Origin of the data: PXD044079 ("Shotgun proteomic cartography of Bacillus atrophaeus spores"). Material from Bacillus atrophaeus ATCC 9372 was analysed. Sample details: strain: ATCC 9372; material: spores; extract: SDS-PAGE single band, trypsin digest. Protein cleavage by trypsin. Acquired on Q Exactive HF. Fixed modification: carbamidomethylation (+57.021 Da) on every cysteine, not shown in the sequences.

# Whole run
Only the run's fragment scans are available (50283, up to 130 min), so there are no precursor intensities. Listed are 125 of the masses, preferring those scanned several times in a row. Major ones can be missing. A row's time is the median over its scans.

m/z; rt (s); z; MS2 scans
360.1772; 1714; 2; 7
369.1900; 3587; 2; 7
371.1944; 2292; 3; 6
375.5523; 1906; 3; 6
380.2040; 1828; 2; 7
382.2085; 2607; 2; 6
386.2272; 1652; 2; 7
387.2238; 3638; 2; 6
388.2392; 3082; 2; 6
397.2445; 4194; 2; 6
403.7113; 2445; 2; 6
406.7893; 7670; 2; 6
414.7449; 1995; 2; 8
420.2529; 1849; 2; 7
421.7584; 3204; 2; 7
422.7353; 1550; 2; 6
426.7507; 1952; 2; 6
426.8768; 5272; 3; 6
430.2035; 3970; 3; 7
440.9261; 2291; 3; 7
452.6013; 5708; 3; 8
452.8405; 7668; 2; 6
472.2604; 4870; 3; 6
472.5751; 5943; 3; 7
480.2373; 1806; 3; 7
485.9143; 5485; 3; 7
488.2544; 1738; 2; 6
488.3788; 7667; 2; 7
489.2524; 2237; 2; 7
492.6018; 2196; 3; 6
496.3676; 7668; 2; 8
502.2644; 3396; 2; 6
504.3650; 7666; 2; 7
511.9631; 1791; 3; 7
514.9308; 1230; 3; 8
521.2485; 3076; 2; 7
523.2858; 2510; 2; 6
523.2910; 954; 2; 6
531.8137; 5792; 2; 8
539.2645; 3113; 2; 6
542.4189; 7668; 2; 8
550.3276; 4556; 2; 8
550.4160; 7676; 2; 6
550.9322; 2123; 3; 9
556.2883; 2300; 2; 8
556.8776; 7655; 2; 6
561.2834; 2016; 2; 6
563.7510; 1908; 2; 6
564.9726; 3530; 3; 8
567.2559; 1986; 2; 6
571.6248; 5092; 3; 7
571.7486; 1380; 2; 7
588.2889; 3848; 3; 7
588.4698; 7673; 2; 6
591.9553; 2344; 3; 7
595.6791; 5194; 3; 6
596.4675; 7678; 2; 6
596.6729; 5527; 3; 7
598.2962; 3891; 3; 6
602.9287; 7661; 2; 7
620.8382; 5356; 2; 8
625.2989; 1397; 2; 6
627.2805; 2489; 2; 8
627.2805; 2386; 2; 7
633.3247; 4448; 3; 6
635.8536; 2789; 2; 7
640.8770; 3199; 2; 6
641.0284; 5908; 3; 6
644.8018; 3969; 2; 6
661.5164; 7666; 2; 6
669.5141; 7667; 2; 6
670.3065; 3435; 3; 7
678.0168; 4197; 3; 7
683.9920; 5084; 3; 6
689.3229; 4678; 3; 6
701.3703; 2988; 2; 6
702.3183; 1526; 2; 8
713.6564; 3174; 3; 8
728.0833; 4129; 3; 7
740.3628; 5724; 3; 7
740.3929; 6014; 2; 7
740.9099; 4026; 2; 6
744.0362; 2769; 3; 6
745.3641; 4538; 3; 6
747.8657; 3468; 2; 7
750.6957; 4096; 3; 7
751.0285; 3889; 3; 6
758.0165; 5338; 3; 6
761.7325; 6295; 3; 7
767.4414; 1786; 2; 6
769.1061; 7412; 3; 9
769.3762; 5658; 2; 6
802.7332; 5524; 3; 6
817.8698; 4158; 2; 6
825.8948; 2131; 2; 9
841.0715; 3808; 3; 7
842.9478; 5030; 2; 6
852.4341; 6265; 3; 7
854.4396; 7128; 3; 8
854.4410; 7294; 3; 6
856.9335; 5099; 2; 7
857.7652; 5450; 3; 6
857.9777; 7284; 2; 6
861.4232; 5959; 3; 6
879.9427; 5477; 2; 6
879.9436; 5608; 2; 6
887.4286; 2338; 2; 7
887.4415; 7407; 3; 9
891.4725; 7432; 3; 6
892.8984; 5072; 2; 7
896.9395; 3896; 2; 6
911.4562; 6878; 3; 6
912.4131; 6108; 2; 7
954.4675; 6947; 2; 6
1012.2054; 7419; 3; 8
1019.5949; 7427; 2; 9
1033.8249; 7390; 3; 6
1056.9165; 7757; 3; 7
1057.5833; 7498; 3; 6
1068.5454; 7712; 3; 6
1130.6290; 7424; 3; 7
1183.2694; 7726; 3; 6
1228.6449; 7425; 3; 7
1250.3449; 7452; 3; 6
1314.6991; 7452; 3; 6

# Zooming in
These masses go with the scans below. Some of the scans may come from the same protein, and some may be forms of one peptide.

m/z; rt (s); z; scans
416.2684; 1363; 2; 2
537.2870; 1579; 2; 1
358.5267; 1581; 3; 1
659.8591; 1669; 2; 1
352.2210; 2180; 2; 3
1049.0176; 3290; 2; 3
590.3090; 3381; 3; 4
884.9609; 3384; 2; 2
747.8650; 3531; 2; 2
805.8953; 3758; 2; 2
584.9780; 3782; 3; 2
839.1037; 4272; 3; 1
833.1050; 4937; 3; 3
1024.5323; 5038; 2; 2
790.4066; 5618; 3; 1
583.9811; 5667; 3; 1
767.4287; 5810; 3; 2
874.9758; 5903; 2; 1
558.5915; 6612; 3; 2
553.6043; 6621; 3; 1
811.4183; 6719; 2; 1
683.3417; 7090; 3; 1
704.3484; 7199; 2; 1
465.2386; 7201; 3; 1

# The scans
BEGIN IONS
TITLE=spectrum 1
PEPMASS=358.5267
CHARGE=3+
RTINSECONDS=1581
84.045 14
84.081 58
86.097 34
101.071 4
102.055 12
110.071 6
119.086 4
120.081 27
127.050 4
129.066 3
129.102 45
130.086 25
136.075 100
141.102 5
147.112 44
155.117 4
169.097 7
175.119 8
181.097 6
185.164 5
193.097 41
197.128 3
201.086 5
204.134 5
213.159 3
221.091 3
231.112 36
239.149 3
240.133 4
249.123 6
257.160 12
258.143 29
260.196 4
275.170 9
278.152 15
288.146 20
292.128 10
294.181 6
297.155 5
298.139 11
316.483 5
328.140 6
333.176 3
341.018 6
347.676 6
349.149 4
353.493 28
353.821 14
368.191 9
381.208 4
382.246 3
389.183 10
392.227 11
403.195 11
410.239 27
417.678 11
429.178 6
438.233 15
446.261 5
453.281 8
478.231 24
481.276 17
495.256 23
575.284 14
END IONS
Peptide: EGKLAPAEMK
Confidence: highly likely
Explained peaks: 84.045 is E-H2O immonium, 84.081 is K-NH3 immonium, 86.097 is L/I immonium, 102.055 is a1, 129.102 is y1-H2O, 130.086 is y1-NH3, 147.112 is y1, 240.133 is int(APA), 278.152 is y2, 288.146 is y5 2+, 297.155 is b3-H2O, 298.139 is b3-NH3, 389.183 is y3-H2O, 410.239 is b4-H2O, 429.178 is int(PAEM), 478.231 is y4, 481.276 is b5-H2O, 575.284 is y5

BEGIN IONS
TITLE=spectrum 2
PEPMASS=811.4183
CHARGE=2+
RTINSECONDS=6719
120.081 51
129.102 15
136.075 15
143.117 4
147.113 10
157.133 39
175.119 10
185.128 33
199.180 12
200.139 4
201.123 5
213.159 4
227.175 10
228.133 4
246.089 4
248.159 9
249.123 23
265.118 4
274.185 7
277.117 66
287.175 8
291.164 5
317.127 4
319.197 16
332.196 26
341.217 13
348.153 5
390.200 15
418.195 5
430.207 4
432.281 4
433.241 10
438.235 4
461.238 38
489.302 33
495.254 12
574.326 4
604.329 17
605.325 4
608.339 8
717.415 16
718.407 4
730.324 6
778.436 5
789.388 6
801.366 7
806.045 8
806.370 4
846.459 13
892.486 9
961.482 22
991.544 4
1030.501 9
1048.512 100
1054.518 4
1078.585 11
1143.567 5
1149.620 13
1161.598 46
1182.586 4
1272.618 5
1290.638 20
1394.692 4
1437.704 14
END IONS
Peptide: AIFEISDEIN[+0.9840]GLATK
Confidence: almost certain
Explained peaks: 120.081 is F immonium, 129.102 is y1-H2O, 147.113 is y1, 157.133 is a2, 185.128 is b2, 201.123 is int(IS), 248.159 is y2, 249.123 is int(FE-CO), 277.117 is int(FE), 319.197 is y3, 332.196 is b3, 390.200 is int(IFE), 432.281 is y4, 433.241 is a4, 461.238 is b4, 489.302 is y5, 574.326 is b5, 604.329 is y6, 717.415 is y7, 846.459 is y8, 961.482 is y9, 1030.501 is y10-H2O, 1048.512 is y10, 1161.598 is y11, 1272.618 is y12-H2O, 1290.638 is y12, 1437.704 is y13

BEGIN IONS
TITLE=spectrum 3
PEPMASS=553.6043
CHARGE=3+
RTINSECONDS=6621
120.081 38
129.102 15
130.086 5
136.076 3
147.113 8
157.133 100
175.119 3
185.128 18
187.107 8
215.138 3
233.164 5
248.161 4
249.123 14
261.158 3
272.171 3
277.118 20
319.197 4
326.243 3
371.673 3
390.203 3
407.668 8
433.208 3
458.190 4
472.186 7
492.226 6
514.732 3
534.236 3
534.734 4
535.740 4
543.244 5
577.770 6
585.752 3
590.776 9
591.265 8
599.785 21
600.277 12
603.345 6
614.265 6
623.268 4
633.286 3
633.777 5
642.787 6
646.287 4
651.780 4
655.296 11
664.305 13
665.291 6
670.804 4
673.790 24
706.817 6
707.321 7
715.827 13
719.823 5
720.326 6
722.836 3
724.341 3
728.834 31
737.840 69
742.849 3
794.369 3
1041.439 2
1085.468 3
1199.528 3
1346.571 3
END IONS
Against scan 2, the neutral mass is about 36.97 Da heavier. Shared peaks include that scan's b2, y1, y2 and y3. Moved by the same mass: that scan's y10 to 1085.468.
Peptide: AIFEISDEINGLATK with a calcium ion in place of two protons (+37.947 Da) (unlocalised)
Confidence: highly likely
Explained peaks: 120.081 is F immonium, 129.102 is y1-H2O, 130.086 is y1-NH3, 147.113 is y1, 157.133 is a2, 185.128 is b2, 233.164 is int(IF-CO), 248.161 is y2, 249.123 is int(FE-CO), 261.158 is int(IF), 277.118 is int(FE), 319.197 is y3, 390.203 is int(IFE), 433.208 is y8-H2O 2+, 492.226 is y13 3+, 534.236 is y10-H2O 2+, 534.734 is y10-NH3 2+, 543.244 is y10 2+, 590.776 is y11-H2O 2+, 599.785 is y11 2+, 603.345 is y6, 655.296 is y12-H2O 2+, 664.305 is y12 2+, 728.834 is y13-H2O 2+, 737.840 is y13 2+, 1085.468 is y10

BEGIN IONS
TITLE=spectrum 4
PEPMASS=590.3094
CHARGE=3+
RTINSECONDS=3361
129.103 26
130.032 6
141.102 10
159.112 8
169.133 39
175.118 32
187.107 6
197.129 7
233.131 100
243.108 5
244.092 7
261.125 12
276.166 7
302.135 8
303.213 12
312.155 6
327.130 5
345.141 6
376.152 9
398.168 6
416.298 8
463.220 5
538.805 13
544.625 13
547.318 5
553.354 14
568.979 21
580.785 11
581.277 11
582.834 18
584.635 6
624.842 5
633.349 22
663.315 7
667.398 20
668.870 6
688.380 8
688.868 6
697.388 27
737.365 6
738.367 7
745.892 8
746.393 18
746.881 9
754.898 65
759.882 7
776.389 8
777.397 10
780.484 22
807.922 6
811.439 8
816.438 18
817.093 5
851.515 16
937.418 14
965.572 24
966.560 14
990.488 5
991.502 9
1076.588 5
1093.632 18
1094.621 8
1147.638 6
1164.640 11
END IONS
Peptide: M[+15.9949]IDGATAQNALNHIKR
Confidence: almost certain
Explained peaks: 175.118 is y1, 197.129 is b2-CH4SO, 233.131 is a2, 243.108 is int(QN), 244.092 is int(DGA), 261.125 is b2, 303.213 is y2, 312.155 is b3-CH4SO, 345.141 is int(DGAT), 376.152 is b3, 416.298 is y3, 538.805 is y9-NH3 2+, 547.318 is y9 2+, 553.354 is y4, 568.979 is precursor-CH4SO 3+, 582.834 is y10 2+, 584.635 is precursor-NH3 3+, 624.842 is y11-NH3 2+, 633.349 is y11 2+, 667.398 is y5, 668.870 is y12 2+, 688.380 is y13-H2O 2+, 688.868 is y13-NH3 2+, 697.388 is y13 2+, 745.892 is y14-H2O 2+, 746.393 is y14-NH3 2+, 754.898 is y14 2+, 780.484 is y6, 811.439 is y15 2+, 851.515 is y7, 965.572 is y8, 1076.588 is y9-NH3, 1093.632 is y9, 1147.638 is y10-NH3, 1164.640 is y10

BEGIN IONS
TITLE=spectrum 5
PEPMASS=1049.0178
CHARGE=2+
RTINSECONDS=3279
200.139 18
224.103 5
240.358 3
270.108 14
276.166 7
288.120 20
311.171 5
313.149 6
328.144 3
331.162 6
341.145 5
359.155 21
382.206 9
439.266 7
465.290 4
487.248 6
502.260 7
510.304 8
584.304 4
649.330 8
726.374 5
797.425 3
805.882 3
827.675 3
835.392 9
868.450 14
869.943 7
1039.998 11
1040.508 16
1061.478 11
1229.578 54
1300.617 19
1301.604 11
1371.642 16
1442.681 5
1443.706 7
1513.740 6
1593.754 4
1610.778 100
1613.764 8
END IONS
Peptide: ESAAKPAAAAPAPEGEFPETR
Confidence: almost certain
Explained peaks: 200.139 is int(AK), 270.108 is b3-H2O, 276.166 is y2, 288.120 is b3, 311.171 is int(PAAA), 331.162 is a4, 341.145 is b4-H2O, 359.155 is b4, 382.206 is int(PAAAA), 487.248 is b5, 502.260 is y4, 584.304 is b6, 649.330 is y5, 726.374 is b8, 797.425 is b9, 805.882 is y16 2+, 835.392 is y7, 868.450 is b10, 869.943 is y17 2+, 1039.998 is precursor-H2O 2+, 1040.508 is precursor-NH3 2+, 1061.478 is y9, 1229.578 is y11, 1300.617 is y12, 1371.642 is y13, 1442.681 is y14, 1513.740 is y15, 1593.754 is y16-NH3, 1610.778 is y16

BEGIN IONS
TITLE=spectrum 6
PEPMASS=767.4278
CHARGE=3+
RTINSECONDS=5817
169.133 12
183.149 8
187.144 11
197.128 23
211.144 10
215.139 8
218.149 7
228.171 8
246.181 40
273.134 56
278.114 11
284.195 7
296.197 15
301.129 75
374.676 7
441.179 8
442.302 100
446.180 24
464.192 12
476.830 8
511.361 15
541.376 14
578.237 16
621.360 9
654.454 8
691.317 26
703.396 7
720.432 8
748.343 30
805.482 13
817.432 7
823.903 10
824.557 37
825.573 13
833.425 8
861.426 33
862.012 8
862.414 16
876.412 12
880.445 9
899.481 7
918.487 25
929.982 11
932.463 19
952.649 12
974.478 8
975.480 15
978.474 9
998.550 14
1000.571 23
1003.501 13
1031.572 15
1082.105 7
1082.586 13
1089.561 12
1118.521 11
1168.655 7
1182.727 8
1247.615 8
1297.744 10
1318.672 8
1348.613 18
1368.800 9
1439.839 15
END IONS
Peptide: HYYNIGIAADTEKGLLVPVVK
Confidence: almost certain
Explained peaks: 169.133 is int(VP-CO), 197.128 is int(VP), 228.171 is y2-H2O, 246.181 is y2, 273.134 is a2, 278.114 is int(YN), 284.195 is int(IGI), 296.197 is int(VPV), 301.129 is b2, 374.676 is b6 2+, 441.179 is int(YYN), 442.302 is y4, 446.180 is b3-H2O, 464.192 is b3, 476.830 is y9 2+, 541.376 is y5, 578.237 is b4, 654.454 is y6, 691.317 is b5, 720.432 is y14 2+, 748.343 is b6, 805.482 is y16 2+, 823.903 is b15 2+, 824.557 is y8, 833.425 is a7, 861.426 is b7, 862.012 is y17 2+, 880.445 is b16 2+, 929.982 is b17 2+, 932.463 is b8, 952.649 is y9, 1000.571 is y19 2+, 1003.501 is b9, 1082.105 is y20 2+, 1118.521 is b10, 1182.727 is y11, 1348.613 is b12, 1368.800 is y13, 1439.839 is y14

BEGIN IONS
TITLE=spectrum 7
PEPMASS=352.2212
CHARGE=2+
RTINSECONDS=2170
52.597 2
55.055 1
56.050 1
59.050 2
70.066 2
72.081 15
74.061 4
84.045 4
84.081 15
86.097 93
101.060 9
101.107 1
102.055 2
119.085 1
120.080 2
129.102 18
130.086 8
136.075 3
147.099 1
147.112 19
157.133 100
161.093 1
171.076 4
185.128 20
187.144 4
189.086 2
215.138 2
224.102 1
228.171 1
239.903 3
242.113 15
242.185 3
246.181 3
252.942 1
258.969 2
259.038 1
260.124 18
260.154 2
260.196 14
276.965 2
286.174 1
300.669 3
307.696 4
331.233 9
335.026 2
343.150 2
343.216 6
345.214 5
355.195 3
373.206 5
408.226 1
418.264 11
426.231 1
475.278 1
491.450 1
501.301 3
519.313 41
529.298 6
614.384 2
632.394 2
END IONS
Peptide: ALTSALK
Confidence: almost certain
Explained peaks: 74.061 is T immonium, 84.081 is K-NH3 immonium, 86.097 is L/I immonium, 101.107 is K immonium, 129.102 is y1-H2O, 130.086 is y1-NH3, 147.112 is y1, 157.133 is a2, 161.093 is int(TS-CO), 171.076 is int(TS-H2O), 185.128 is b2, 187.144 is int(LT-CO), 189.086 is int(TS), 215.138 is int(LT), 242.113 is int(TSA-H2O), 242.185 is y2-H2O, 260.124 is int(TSA), 260.196 is y2, 286.174 is b3, 307.696 is y6-H2O 2+, 331.233 is y3, 343.216 is precursor-H2O 2+, 345.214 is a4, 355.195 is b4-H2O, 373.206 is b4, 418.264 is y4, 426.231 is b5-H2O, 501.301 is y5-H2O, 519.313 is y5, 614.384 is y6-H2O, 632.394 is y6

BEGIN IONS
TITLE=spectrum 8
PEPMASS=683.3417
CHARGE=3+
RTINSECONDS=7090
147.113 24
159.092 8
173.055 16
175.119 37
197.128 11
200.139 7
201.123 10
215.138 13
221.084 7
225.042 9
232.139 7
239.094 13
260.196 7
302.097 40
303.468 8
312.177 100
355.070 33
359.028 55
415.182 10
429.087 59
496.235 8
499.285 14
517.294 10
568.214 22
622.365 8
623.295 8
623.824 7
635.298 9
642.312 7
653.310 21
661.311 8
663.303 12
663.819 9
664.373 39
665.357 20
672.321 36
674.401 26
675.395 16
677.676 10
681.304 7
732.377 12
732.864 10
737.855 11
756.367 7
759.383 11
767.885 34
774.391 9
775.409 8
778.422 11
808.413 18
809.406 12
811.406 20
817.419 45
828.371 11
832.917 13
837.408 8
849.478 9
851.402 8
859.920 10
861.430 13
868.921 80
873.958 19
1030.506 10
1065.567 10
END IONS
Peptide: none found

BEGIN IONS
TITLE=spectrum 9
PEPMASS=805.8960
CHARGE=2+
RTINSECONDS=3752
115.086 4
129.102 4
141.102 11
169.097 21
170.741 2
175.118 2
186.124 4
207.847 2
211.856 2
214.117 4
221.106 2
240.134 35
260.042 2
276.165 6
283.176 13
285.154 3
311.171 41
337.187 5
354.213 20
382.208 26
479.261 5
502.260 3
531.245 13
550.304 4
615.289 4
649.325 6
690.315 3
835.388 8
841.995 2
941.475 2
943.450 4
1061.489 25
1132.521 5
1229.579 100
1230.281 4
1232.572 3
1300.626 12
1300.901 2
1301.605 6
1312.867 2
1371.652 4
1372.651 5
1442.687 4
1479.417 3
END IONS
Compared with scan 5, the neutral mass is about 486.24 Da lighter. Shared peaks include that scan's y4, y5, y7, y9, y11, y12, y13 and y14. Shifted by that mass: scan 5's b8 to 240.134 (b3 here), b10 to 382.208 (b5 here).
Peptide: PAAAAPAPEGEFPETR
Confidence: almost certain
Explained peaks: 141.102 is a2, 169.097 is b2, 175.118 is y1, 214.117 is int(AAA), 240.134 is b3, 276.165 is y2, 283.176 is a4, 285.154 is int(AAAA), 311.171 is b4, 337.187 is int(APAP), 354.213 is a5, 382.208 is b5, 479.261 is b6, 502.260 is y4, 531.245 is y9 2+, 550.304 is b7, 615.289 is y11 2+, 649.325 is y5, 835.388 is y7, 1061.489 is y9, 1132.521 is y10, 1229.579 is y11, 1300.626 is y12, 1371.652 is y13, 1372.651 is y13 M+1, 1442.687 is y14

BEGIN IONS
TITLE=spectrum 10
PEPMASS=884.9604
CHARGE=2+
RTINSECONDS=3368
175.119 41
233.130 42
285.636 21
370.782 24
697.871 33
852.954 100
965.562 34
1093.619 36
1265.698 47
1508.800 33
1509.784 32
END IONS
The same neutral mass as scan 4, in a different charge state and at about the same time. The peaks in common include that scan's y1, y8 and y9.
Peptide: M[+15.9949]IDGATAQNALNHIKR
Confidence: highly likely
Explained peaks: 175.119 is y1, 233.130 is a2, 852.954 is precursor-CH4SO 2+, 965.562 is y8, 1093.619 is y9, 1265.698 is y11, 1508.800 is y14

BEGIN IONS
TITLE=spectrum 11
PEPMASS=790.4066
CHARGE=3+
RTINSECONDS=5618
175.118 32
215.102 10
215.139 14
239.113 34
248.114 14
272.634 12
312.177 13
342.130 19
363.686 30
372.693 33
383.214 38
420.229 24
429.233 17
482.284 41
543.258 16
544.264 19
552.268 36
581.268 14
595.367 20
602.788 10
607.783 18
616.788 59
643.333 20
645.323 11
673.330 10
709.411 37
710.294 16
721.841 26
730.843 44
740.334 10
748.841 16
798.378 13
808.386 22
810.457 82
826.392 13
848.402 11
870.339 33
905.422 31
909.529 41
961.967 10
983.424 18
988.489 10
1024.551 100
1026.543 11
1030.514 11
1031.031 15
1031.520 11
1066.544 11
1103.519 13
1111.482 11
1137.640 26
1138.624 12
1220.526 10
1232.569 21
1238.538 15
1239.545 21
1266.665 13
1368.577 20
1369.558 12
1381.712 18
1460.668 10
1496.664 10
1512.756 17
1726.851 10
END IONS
Peptide: HTAPHVTLMDEIDVTNLVAHR
Confidence: almost certain
Explained peaks: 175.118 is y1, 215.102 is int(DV), 215.139 is int(TL), 239.113 is b2, 272.634 is b5 2+, 312.177 is y2, 363.686 is b7-H2O 2+, 372.693 is b7 2+, 383.214 is y3, 420.229 is b8-H2O 2+, 429.233 is b8 2+, 482.284 is y4, 543.258 is b10-H2O 2+, 544.264 is b5, 552.268 is b10 2+, 595.367 is y5, 607.783 is b11-H2O 2+, 616.788 is b11 2+, 643.333 is b6, 673.330 is b12 2+, 709.411 is y6, 721.841 is b13-H2O 2+, 730.843 is b13 2+, 810.457 is y7, 909.529 is y8, 988.489 is b9, 1024.551 is y9, 1103.519 is b10, 1137.640 is y10, 1232.569 is b11, 1266.665 is y11, 1381.712 is y12, 1460.668 is b13, 1512.756 is y13, 1726.851 is y15

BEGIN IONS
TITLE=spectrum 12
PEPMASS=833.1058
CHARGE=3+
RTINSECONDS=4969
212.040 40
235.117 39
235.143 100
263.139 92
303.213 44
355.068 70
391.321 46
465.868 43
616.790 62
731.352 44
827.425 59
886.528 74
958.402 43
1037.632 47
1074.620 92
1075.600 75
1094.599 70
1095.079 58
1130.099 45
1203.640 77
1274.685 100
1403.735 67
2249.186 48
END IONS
Against scan 11, this peptide measures about 128.10 Da heavier. Shared peaks include that scan's b11 2+. Shifted by that mass: scan 11's y1 to 303.213 (y2 here), y8 to 1037.632 (y9 here).
Peptide: HTAPHVTLMDEIDVTNLVAHRK
Confidence: about even
Explained peaks: 303.213 is y2, 616.790 is b11 2+, 827.425 is precursor-NH3 3+, 1037.632 is y9, 1130.099 is y20 2+

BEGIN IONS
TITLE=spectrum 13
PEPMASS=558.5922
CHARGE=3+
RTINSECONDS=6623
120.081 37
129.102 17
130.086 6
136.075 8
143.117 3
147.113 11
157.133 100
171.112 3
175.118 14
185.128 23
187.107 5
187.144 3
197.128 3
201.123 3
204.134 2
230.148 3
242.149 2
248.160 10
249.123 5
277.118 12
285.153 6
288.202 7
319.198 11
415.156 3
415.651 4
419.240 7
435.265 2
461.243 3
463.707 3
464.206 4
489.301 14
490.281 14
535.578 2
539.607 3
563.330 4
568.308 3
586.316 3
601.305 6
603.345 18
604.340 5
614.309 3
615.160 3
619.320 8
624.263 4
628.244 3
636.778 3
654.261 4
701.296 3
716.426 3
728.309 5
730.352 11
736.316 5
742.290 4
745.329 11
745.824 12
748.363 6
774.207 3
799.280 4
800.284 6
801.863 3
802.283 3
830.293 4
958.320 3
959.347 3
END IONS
Relative to scan 3, the neutral mass is about 14.96 Da heavier. The peaks in common include that scan's b2, y1, y2, y3 and y6. Moved by the same mass, divided by the ion's charge: that scan's y13 2+ to 745.329.
Peptide: AIFEISDEINGLATK and an iron(III) ion in place of three protons (+52.911 Da), position not fixed by the fragments
Confidence: highly likely
Explained peaks: 120.081 is F immonium, 129.102 is y1-H2O, 130.086 is y1-NH3, 143.117 is int(GL-CO), 147.113 is y1, 157.133 is a2, 171.112 is int(GL), 185.128 is b2, 201.123 is int(IS), 230.148 is y2-H2O, 242.149 is int(GLA), 248.160 is y2, 249.123 is int(FE-CO), 277.118 is int(FE), 285.153 is int(ING), 319.198 is y3, 461.243 is b4, 489.301 is y5, 586.316 is y6-NH3, 603.345 is y6, 716.426 is y7, 736.316 is y13-H2O 2+, 745.329 is y13 2+, 745.824 is y13 2+ M+1, 801.863 is y14 2+, 958.320 is b8

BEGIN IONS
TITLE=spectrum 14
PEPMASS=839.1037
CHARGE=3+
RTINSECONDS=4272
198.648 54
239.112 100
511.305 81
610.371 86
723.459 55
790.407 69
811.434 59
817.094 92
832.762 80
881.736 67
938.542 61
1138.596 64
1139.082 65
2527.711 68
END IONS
Peptide: HTAPHVTLM[+15.9949]DEIDVTNLVAHRK via the M+2 peak
Confidence: about even
Explained peaks: 239.112 is b2, 511.305 is y4, 610.371 is y5, 723.459 is y6, 817.094 is precursor-CH4SO 3+, 938.542 is y8

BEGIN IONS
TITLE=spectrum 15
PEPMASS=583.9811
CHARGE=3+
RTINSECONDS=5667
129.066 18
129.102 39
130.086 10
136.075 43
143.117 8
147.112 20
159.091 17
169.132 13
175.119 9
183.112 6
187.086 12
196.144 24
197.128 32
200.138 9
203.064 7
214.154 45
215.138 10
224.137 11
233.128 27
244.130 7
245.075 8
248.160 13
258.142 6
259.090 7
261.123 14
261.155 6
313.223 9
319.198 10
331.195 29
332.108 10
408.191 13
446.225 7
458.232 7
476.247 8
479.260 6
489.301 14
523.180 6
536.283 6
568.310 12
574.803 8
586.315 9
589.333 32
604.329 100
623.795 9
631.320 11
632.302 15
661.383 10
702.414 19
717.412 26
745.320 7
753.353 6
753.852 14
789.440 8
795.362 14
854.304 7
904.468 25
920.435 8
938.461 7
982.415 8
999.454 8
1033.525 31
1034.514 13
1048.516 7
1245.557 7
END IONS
Relative to scan 2, the neutral mass is about 128.10 Da heavier. The peaks in common include that scan's y1, y2, y3, y5, y6, y7 and y10. Shifted by that mass: scan 2's b2 to 313.223 (b3 here), b4 to 589.333 (b5 here), b5 to 702.414 (b6 here).
Peptide: KAIFEISDEIN[+0.9840]GLATK
Confidence: almost certain
Explained peaks: 129.102 is y1-H2O, 130.086 is y1-NH3, 147.112 is y1, 183.112 is b2-NH3, 200.138 is b2, 248.160 is y2, 313.223 is b3, 319.198 is y3, 332.108 is int(SDE), 489.301 is y5, 586.315 is y6-H2O, 589.333 is b5, 604.329 is y6, 631.320 is b11 2+, 702.414 is b6, 717.412 is y7, 789.440 is b7, 904.468 is b8, 1033.525 is b9, 1048.516 is y10

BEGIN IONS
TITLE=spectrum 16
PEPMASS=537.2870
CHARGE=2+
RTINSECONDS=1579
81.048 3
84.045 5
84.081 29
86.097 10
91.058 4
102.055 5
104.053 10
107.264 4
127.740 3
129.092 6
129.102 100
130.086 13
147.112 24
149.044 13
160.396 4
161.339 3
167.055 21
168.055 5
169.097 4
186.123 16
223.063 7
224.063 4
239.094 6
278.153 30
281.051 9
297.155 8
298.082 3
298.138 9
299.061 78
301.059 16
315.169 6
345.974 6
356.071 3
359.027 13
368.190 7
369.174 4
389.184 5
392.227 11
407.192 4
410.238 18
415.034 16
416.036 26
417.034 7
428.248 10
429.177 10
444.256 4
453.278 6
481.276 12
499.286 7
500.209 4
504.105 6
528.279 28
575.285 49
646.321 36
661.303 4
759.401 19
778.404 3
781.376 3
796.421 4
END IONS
The same neutral mass as scan 1, at another charge and at about the same time. The peaks in common include that scan's y1, y2 and y5.
Peptide: EGKLAPAEMK
Confidence: almost certain
Explained peaks: 84.045 is E-H2O immonium, 84.081 is K-NH3 immonium, 86.097 is L/I immonium, 102.055 is a1, 104.053 is M immonium, 129.102 is y1-H2O, 130.086 is y1-NH3, 147.112 is y1, 169.097 is int(AP), 186.123 is int(GK), 278.153 is y2, 297.155 is b3-H2O, 298.138 is b3-NH3, 315.169 is b3, 369.174 is int(APAE), 389.184 is y3-H2O, 407.192 is y3, 410.238 is b4-H2O, 428.248 is b4, 429.177 is int(PAEM), 444.256 is y8 2+, 481.276 is b5-H2O, 499.286 is b5, 528.279 is precursor-H2O 2+, 575.285 is y5, 646.321 is y6, 759.401 is y7, 778.404 is b8-H2O, 796.421 is b8

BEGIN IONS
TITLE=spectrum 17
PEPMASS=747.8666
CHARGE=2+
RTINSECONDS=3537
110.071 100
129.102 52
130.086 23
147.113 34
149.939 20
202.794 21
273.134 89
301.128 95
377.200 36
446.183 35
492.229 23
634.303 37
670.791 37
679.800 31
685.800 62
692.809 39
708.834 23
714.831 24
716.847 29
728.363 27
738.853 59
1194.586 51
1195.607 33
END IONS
Peptide: HYYNIGIAADTEK
Confidence: highly likely
Explained peaks: 110.071 is H immonium, 129.102 is y1-H2O, 130.086 is y1-NH3, 147.113 is y1, 273.134 is a2, 301.128 is b2, 377.200 is y3, 446.183 is b3-H2O, 492.229 is y4, 634.303 is y6, 738.853 is precursor-H2O 2+, 1194.586 is y11

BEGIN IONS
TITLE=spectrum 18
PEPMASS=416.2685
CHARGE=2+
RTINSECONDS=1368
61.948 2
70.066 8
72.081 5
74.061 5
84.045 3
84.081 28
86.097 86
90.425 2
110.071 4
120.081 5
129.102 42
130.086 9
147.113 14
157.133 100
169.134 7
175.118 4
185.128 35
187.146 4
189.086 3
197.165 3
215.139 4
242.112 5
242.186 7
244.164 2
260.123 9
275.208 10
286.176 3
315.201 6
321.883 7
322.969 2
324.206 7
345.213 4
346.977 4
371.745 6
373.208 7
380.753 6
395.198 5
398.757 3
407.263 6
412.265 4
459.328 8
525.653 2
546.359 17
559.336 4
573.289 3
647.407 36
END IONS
Relative to scan 7, this peptide measures about 128.09 Da heavier. The peaks in common include that scan's b2, b3, b4 and y1. Moved by the same mass: that scan's y3 to 459.328 (y4 here), y4 to 546.359 (y5 here), y5 to 647.407 (y6 here).
Peptide: ALTSALKK
Confidence: almost certain
Explained peaks: 74.061 is T immonium, 84.081 is K-NH3 immonium, 86.097 is L/I immonium, 129.102 is y1-H2O, 130.086 is y1-NH3, 147.113 is y1, 157.133 is a2, 185.128 is b2, 187.146 is int(LT-CO), 189.086 is int(TS), 215.139 is int(LT), 242.112 is int(TSA-H2O), 242.186 is int(LK), 260.123 is int(TSA), 275.208 is y2, 286.176 is b3, 315.201 is y6-H2O 2+, 324.206 is y6 2+, 345.213 is a4, 371.745 is y7-H2O 2+, 373.208 is b4, 380.753 is y7 2+, 407.263 is precursor-H2O 2+, 459.328 is y4, 546.359 is y5, 647.407 is y6

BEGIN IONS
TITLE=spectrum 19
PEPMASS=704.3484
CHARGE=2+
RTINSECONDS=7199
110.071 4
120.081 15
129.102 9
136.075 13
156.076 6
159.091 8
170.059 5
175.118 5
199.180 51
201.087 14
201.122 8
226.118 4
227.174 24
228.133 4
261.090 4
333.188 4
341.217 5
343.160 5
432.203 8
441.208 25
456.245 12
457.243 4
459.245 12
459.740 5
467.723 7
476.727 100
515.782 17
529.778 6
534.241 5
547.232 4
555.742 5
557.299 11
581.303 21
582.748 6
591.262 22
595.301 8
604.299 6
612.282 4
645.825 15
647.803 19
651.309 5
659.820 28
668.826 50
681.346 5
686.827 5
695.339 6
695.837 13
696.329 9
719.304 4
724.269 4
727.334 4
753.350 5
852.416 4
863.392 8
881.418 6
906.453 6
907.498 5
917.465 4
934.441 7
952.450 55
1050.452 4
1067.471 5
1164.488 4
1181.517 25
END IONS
Peptide: not identified

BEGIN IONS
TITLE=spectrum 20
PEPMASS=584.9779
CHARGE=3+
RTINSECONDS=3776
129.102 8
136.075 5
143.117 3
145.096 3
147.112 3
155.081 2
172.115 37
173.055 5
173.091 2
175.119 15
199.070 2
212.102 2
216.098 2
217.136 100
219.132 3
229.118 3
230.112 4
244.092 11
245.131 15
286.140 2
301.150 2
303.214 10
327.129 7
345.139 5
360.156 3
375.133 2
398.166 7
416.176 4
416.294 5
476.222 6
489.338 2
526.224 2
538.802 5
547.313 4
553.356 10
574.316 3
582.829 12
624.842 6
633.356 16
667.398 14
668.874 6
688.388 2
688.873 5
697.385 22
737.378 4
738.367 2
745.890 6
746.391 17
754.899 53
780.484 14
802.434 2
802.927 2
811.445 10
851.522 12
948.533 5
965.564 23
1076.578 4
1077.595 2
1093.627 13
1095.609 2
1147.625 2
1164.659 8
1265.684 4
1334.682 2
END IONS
Against scan 10, this peptide measures about 15.99 Da lighter. The peaks in common include scan 10's y1, y8 and y9.
Peptide: MIDGATAQNALNHIKR
Confidence: almost certain
Explained peaks: 145.096 is int(AT-CO), 155.081 is int(AT-H2O), 173.055 is int(DG), 173.091 is int(AT), 175.119 is y1, 212.102 is int(GAT-H2O), 217.136 is a2, 229.118 is int(ID), 230.112 is int(GAT), 244.092 is int(DGA), 245.131 is b2, 286.140 is int(IDG), 301.150 is int(TAQ), 303.214 is y2, 345.139 is int(DGAT), 360.156 is b3, 416.294 is y3, 538.802 is y9-NH3 2+, 547.313 is y9 2+, 553.356 is y4, 574.316 is y10-NH3 2+, 582.829 is y10 2+, 624.842 is y11-NH3 2+, 633.356 is y11 2+, 667.398 is y5, 668.874 is y12 2+, 688.388 is y13-H2O 2+, 688.873 is y13-NH3 2+, 697.385 is y13 2+, 745.890 is y14-H2O 2+, 746.391 is y14-NH3 2+, 754.899 is y14 2+, 780.484 is y6, 802.434 is y15-H2O 2+, 802.927 is y15-NH3 2+, 811.445 is y15 2+, 851.522 is y7, 948.533 is y8-NH3, 965.564 is y8, 1093.627 is y9, 1147.625 is y10-NH3, 1164.659 is y10

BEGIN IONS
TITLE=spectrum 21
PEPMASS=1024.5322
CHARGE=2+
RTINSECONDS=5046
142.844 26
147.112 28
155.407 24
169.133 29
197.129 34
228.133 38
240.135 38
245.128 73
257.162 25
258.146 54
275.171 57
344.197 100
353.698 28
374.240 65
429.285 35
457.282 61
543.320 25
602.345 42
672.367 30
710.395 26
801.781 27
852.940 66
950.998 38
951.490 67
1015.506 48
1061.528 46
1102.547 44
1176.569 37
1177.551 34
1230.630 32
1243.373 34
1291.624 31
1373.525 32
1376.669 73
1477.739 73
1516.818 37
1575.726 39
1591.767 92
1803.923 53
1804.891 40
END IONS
Peptide: FPVLNTSIDDKTDEVVQK
Confidence: almost certain
Explained peaks: 147.112 is y1, 169.133 is int(PV-CO), 197.129 is int(PV), 228.133 is int(LN), 245.128 is b2, 257.162 is y2-H2O, 258.146 is y2-NH3, 275.171 is y2, 344.197 is b3, 374.240 is y3, 429.285 is a4, 457.282 is b4, 602.345 is y5, 672.367 is b6, 852.940 is y15 2+, 950.998 is y17 2+, 951.490 is b17 2+, 1015.506 is precursor-H2O 2+, 1061.528 is y9, 1102.547 is b10, 1176.569 is y10, 1230.630 is b11, 1376.669 is y12, 1477.739 is y13, 1575.726 is b14, 1591.767 is y14, 1803.923 is y16

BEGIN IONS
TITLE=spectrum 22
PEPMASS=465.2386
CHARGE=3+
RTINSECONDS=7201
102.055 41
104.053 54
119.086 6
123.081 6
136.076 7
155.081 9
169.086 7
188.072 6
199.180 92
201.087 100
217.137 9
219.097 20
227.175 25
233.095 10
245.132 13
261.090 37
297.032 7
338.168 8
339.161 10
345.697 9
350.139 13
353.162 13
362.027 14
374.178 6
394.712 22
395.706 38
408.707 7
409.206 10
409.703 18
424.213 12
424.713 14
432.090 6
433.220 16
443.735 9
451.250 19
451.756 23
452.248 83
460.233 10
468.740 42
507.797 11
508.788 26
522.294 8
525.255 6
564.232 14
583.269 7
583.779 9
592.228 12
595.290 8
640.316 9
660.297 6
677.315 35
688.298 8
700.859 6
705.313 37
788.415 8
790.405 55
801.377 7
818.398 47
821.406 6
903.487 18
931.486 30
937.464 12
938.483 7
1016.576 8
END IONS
Peptide: LLNDPQLILMEA and an aluminium ion in place of three protons (+23.958 Da), position not fixed by the fragments
Confidence: highly likely
Explained peaks: 102.055 is E immonium, 104.053 is M immonium, 199.180 is a2, 201.087 is y2-H2O, 219.097 is y2, 227.175 is b2, 350.139 is y3, 677.315 is a6, 705.313 is b6, 790.405 is a7, 801.377 is b7-NH3, 818.398 is b7, 903.487 is a8, 931.486 is b8

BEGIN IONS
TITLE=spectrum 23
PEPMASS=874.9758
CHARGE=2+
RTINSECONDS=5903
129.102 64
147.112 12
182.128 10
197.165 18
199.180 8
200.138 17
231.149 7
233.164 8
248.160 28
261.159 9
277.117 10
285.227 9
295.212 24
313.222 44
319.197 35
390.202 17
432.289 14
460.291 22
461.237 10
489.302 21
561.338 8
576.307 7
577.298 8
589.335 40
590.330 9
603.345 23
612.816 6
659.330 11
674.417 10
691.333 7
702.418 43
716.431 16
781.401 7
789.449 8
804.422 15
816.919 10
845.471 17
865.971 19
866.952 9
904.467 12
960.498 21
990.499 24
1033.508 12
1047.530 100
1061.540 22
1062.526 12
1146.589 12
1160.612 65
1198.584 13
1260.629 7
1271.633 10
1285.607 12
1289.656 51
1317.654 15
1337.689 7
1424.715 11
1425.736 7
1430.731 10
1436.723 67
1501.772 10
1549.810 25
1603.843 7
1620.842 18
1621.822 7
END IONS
Compared with scan 15, this peptide measures about 0.98 Da lighter. The peaks in common include scan 15's b6, b7, b8, b9, y1, y2, y3 and y5. Moved by the same mass: scan 15's y6 to 603.345, y7 to 716.431, y10 to 1047.530.
Peptide: KAIFEISDEINGLATK
Confidence: almost certain
Explained peaks: 129.102 is y1-H2O, 147.112 is y1, 182.128 is b2-H2O, 200.138 is b2, 233.164 is int(IF-CO), 248.160 is y2, 261.159 is int(IF), 277.117 is int(FE), 285.227 is a3, 295.212 is b3-H2O, 313.222 is b3, 319.197 is y3, 390.202 is int(IFE), 460.291 is b4, 461.237 is int(AIFE), 489.302 is y5, 561.338 is a5, 589.335 is b5, 603.345 is y6, 659.330 is b12 2+, 674.417 is a6, 702.418 is b6, 716.431 is y7, 789.449 is b7, 845.471 is y8, 865.971 is precursor-H2O 2+, 904.467 is b8, 960.498 is y9, 1033.508 is b9, 1047.530 is y10, 1146.589 is b10, 1160.612 is y11, 1260.629 is b11, 1271.633 is y12-H2O, 1289.656 is y12, 1317.654 is b12, 1436.723 is y13, 1501.772 is b14, 1549.810 is y14, 1620.842 is y15
Likely interfering peptide: LLGGGREEINNALSHAWIDNSSLR, 3+, precursor 874.78. Ions: 576.307 is y5, 691.333 is y6, 804.422 is y7, 990.499 is y8, 1061.540 is y9

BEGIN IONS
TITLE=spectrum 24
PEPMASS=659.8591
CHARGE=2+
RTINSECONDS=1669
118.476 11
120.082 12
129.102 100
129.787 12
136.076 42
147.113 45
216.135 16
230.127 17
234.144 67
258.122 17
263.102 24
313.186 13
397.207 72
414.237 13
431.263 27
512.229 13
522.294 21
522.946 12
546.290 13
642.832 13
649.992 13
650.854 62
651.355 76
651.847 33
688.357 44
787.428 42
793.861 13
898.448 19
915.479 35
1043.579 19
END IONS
Peptide: QFKQVAADQGVK
Confidence: almost certain
Explained peaks: 120.082 is F immonium, 129.102 is y1-H2O, 147.113 is y1, 258.122 is b2-H2O, 414.237 is y4-NH3, 431.263 is y4, 522.294 is y10 2+, 546.290 is y5, 650.854 is precursor-H2O 2+, 651.355 is precursor-NH3 2+, 688.357 is y7, 787.428 is y8, 898.448 is y9-NH3, 915.479 is y9, 1043.579 is y10

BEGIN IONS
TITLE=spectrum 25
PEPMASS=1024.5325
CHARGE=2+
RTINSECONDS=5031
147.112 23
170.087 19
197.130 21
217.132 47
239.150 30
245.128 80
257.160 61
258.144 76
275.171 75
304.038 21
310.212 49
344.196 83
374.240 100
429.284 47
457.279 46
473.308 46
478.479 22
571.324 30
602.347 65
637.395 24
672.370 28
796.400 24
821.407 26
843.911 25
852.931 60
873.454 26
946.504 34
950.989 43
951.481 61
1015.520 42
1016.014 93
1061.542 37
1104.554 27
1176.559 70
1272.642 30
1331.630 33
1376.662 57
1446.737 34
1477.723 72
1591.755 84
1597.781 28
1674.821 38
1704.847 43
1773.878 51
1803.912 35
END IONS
Same precursor as scan 21 and at about the same time. Shared peaks include that scan's y5, y9, y10, y13, y14, y15 2+, y16 and y17 2+.
Peptide: FPVLNTSIDDKTDEVVQK
Confidence: almost certain
Explained peaks: 147.112 is y1, 217.132 is a2, 245.128 is b2, 257.160 is y2-H2O, 258.144 is y2-NH3, 275.171 is y2, 310.212 is int(PVL), 344.196 is b3, 374.240 is y3, 429.284 is a4, 457.279 is b4, 473.308 is y4, 571.324 is b5, 602.347 is y5, 672.370 is b6, 796.400 is y14 2+, 852.931 is y15 2+, 946.504 is y8, 950.989 is y17 2+, 951.481 is b17 2+, 1015.520 is precursor-H2O 2+, 1016.014 is precursor-NH3 2+, 1061.542 is y9, 1176.559 is y10, 1272.642 is y11-NH3, 1446.737 is b13, 1477.723 is y13, 1591.755 is y14, 1674.821 is b15, 1704.847 is y15, 1773.878 is b16, 1803.912 is y16

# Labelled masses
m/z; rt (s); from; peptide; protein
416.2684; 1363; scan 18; ALTSALKK; Dihydrolipoamide acetyltransferase component of pyruvate dehydrogenase complex (A0ABM5LW19)
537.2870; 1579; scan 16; EGKLAPAEMK; Dihydrolipoamide acetyltransferase component of pyruvate dehydrogenase complex (A0ABM5LW19)
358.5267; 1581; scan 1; EGKLAPAEMK; Dihydrolipoamide acetyltransferase component of pyruvate dehydrogenase complex (A0ABM5LW19)
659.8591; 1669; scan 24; QFKQVAADQGVK; Dihydrolipoamide acetyltransferase component of pyruvate dehydrogenase complex (A0ABM5LW19)
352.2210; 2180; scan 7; ALTSALK; Dihydrolipoamide acetyltransferase component of pyruvate dehydrogenase complex (A0ABM5LW19)
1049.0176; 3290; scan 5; ESAAKPAAAAPAPEGEFPETR; Dihydrolipoamide acetyltransferase component of pyruvate dehydrogenase complex (A0ABM5LW19)
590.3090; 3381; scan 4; M[+15.9949]IDGATAQNALNHIKR; Dihydrolipoamide acetyltransferase component of pyruvate dehydrogenase complex (A0ABM5LW19)
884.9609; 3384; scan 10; M[+15.9949]IDGATAQNALNHIKR; Dihydrolipoamide acetyltransferase component of pyruvate dehydrogenase complex (A0ABM5LW19)
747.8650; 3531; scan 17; HYYNIGIAADTEK; Dihydrolipoamide acetyltransferase component of pyruvate dehydrogenase complex (A0ABM5LW19)
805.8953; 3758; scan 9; PAAAAPAPEGEFPETR; Dihydrolipoamide acetyltransferase component of pyruvate dehydrogenase complex (A0ABM5LW19)
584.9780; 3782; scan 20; MIDGATAQNALNHIKR; Dihydrolipoamide acetyltransferase component of pyruvate dehydrogenase complex (A0ABM5LW19)
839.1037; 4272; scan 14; HTAPHVTLM[+15.9949]DEIDVTNLVAHRK via the M+2 peak (uncertain); Dihydrolipoamide acetyltransferase component of pyruvate dehydrogenase complex (A0ABM5LW19), if the peptide is right
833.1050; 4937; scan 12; HTAPHVTLMDEIDVTNLVAHRK (uncertain); Dihydrolipoamide acetyltransferase component of pyruvate dehydrogenase complex (A0ABM5LW19), if the peptide is right
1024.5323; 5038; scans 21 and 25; FPVLNTSIDDKTDEVVQK; Dihydrolipoamide acetyltransferase component of pyruvate dehydrogenase complex (A0ABM5LW19)
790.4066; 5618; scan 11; HTAPHVTLMDEIDVTNLVAHR; Dihydrolipoamide acetyltransferase component of pyruvate dehydrogenase complex (A0ABM5LW19)
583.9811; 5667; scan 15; KAIFEISDEIN[+0.9840]GLATK; Dihydrolipoamide acetyltransferase component of pyruvate dehydrogenase complex (A0ABM5LW19)
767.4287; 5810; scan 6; HYYNIGIAADTEKGLLVPVVK; Dihydrolipoamide acetyltransferase component of pyruvate dehydrogenase complex (A0ABM5LW19)
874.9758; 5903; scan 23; KAIFEISDEINGLATK; Dihydrolipoamide acetyltransferase component of pyruvate dehydrogenase complex (A0ABM5LW19)
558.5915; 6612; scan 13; AIFEISDEINGLATK plus an iron(III) ion in place of three protons (+52.911 Da), site not determined; Dihydrolipoamide acetyltransferase component of pyruvate dehydrogenase complex (A0ABM5LW19)
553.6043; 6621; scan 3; AIFEISDEINGLATK with a calcium ion in place of two protons (+37.947 Da); the site is not settled; Dihydrolipoamide acetyltransferase component of pyruvate dehydrogenase complex (A0ABM5LW19)
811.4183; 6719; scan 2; AIFEISDEIN[+0.9840]GLATK; Dihydrolipoamide acetyltransferase component of pyruvate dehydrogenase complex (A0ABM5LW19)
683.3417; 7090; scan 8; no label; -
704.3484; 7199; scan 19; no label; -
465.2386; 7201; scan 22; LLNDPQLILMEA with an aluminium ion in place of three protons (+23.958 Da); the site is not settled; Dihydrolipoamide acetyltransferase component of pyruvate dehydrogenase complex (A0ABM5LW19)

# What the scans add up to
- Scans 1, 2, 3, 4, 5, 6, 7, 9, 10, 11, 13, 15, 16, 17, 18, 20, 21, 22, 23, 24 and 25: 14 peptides of Dihydrolipoamide acetyltransferase component of pyruvate dehydrogenase complex (BATR1942_05070, A0ABM5LW19). These scans cover residues 196-216, 235-255, 257-268, 278-324, 329-344, 347-356 and 417-444 of its 444 residues. Scans 12 and 14 may belong here too.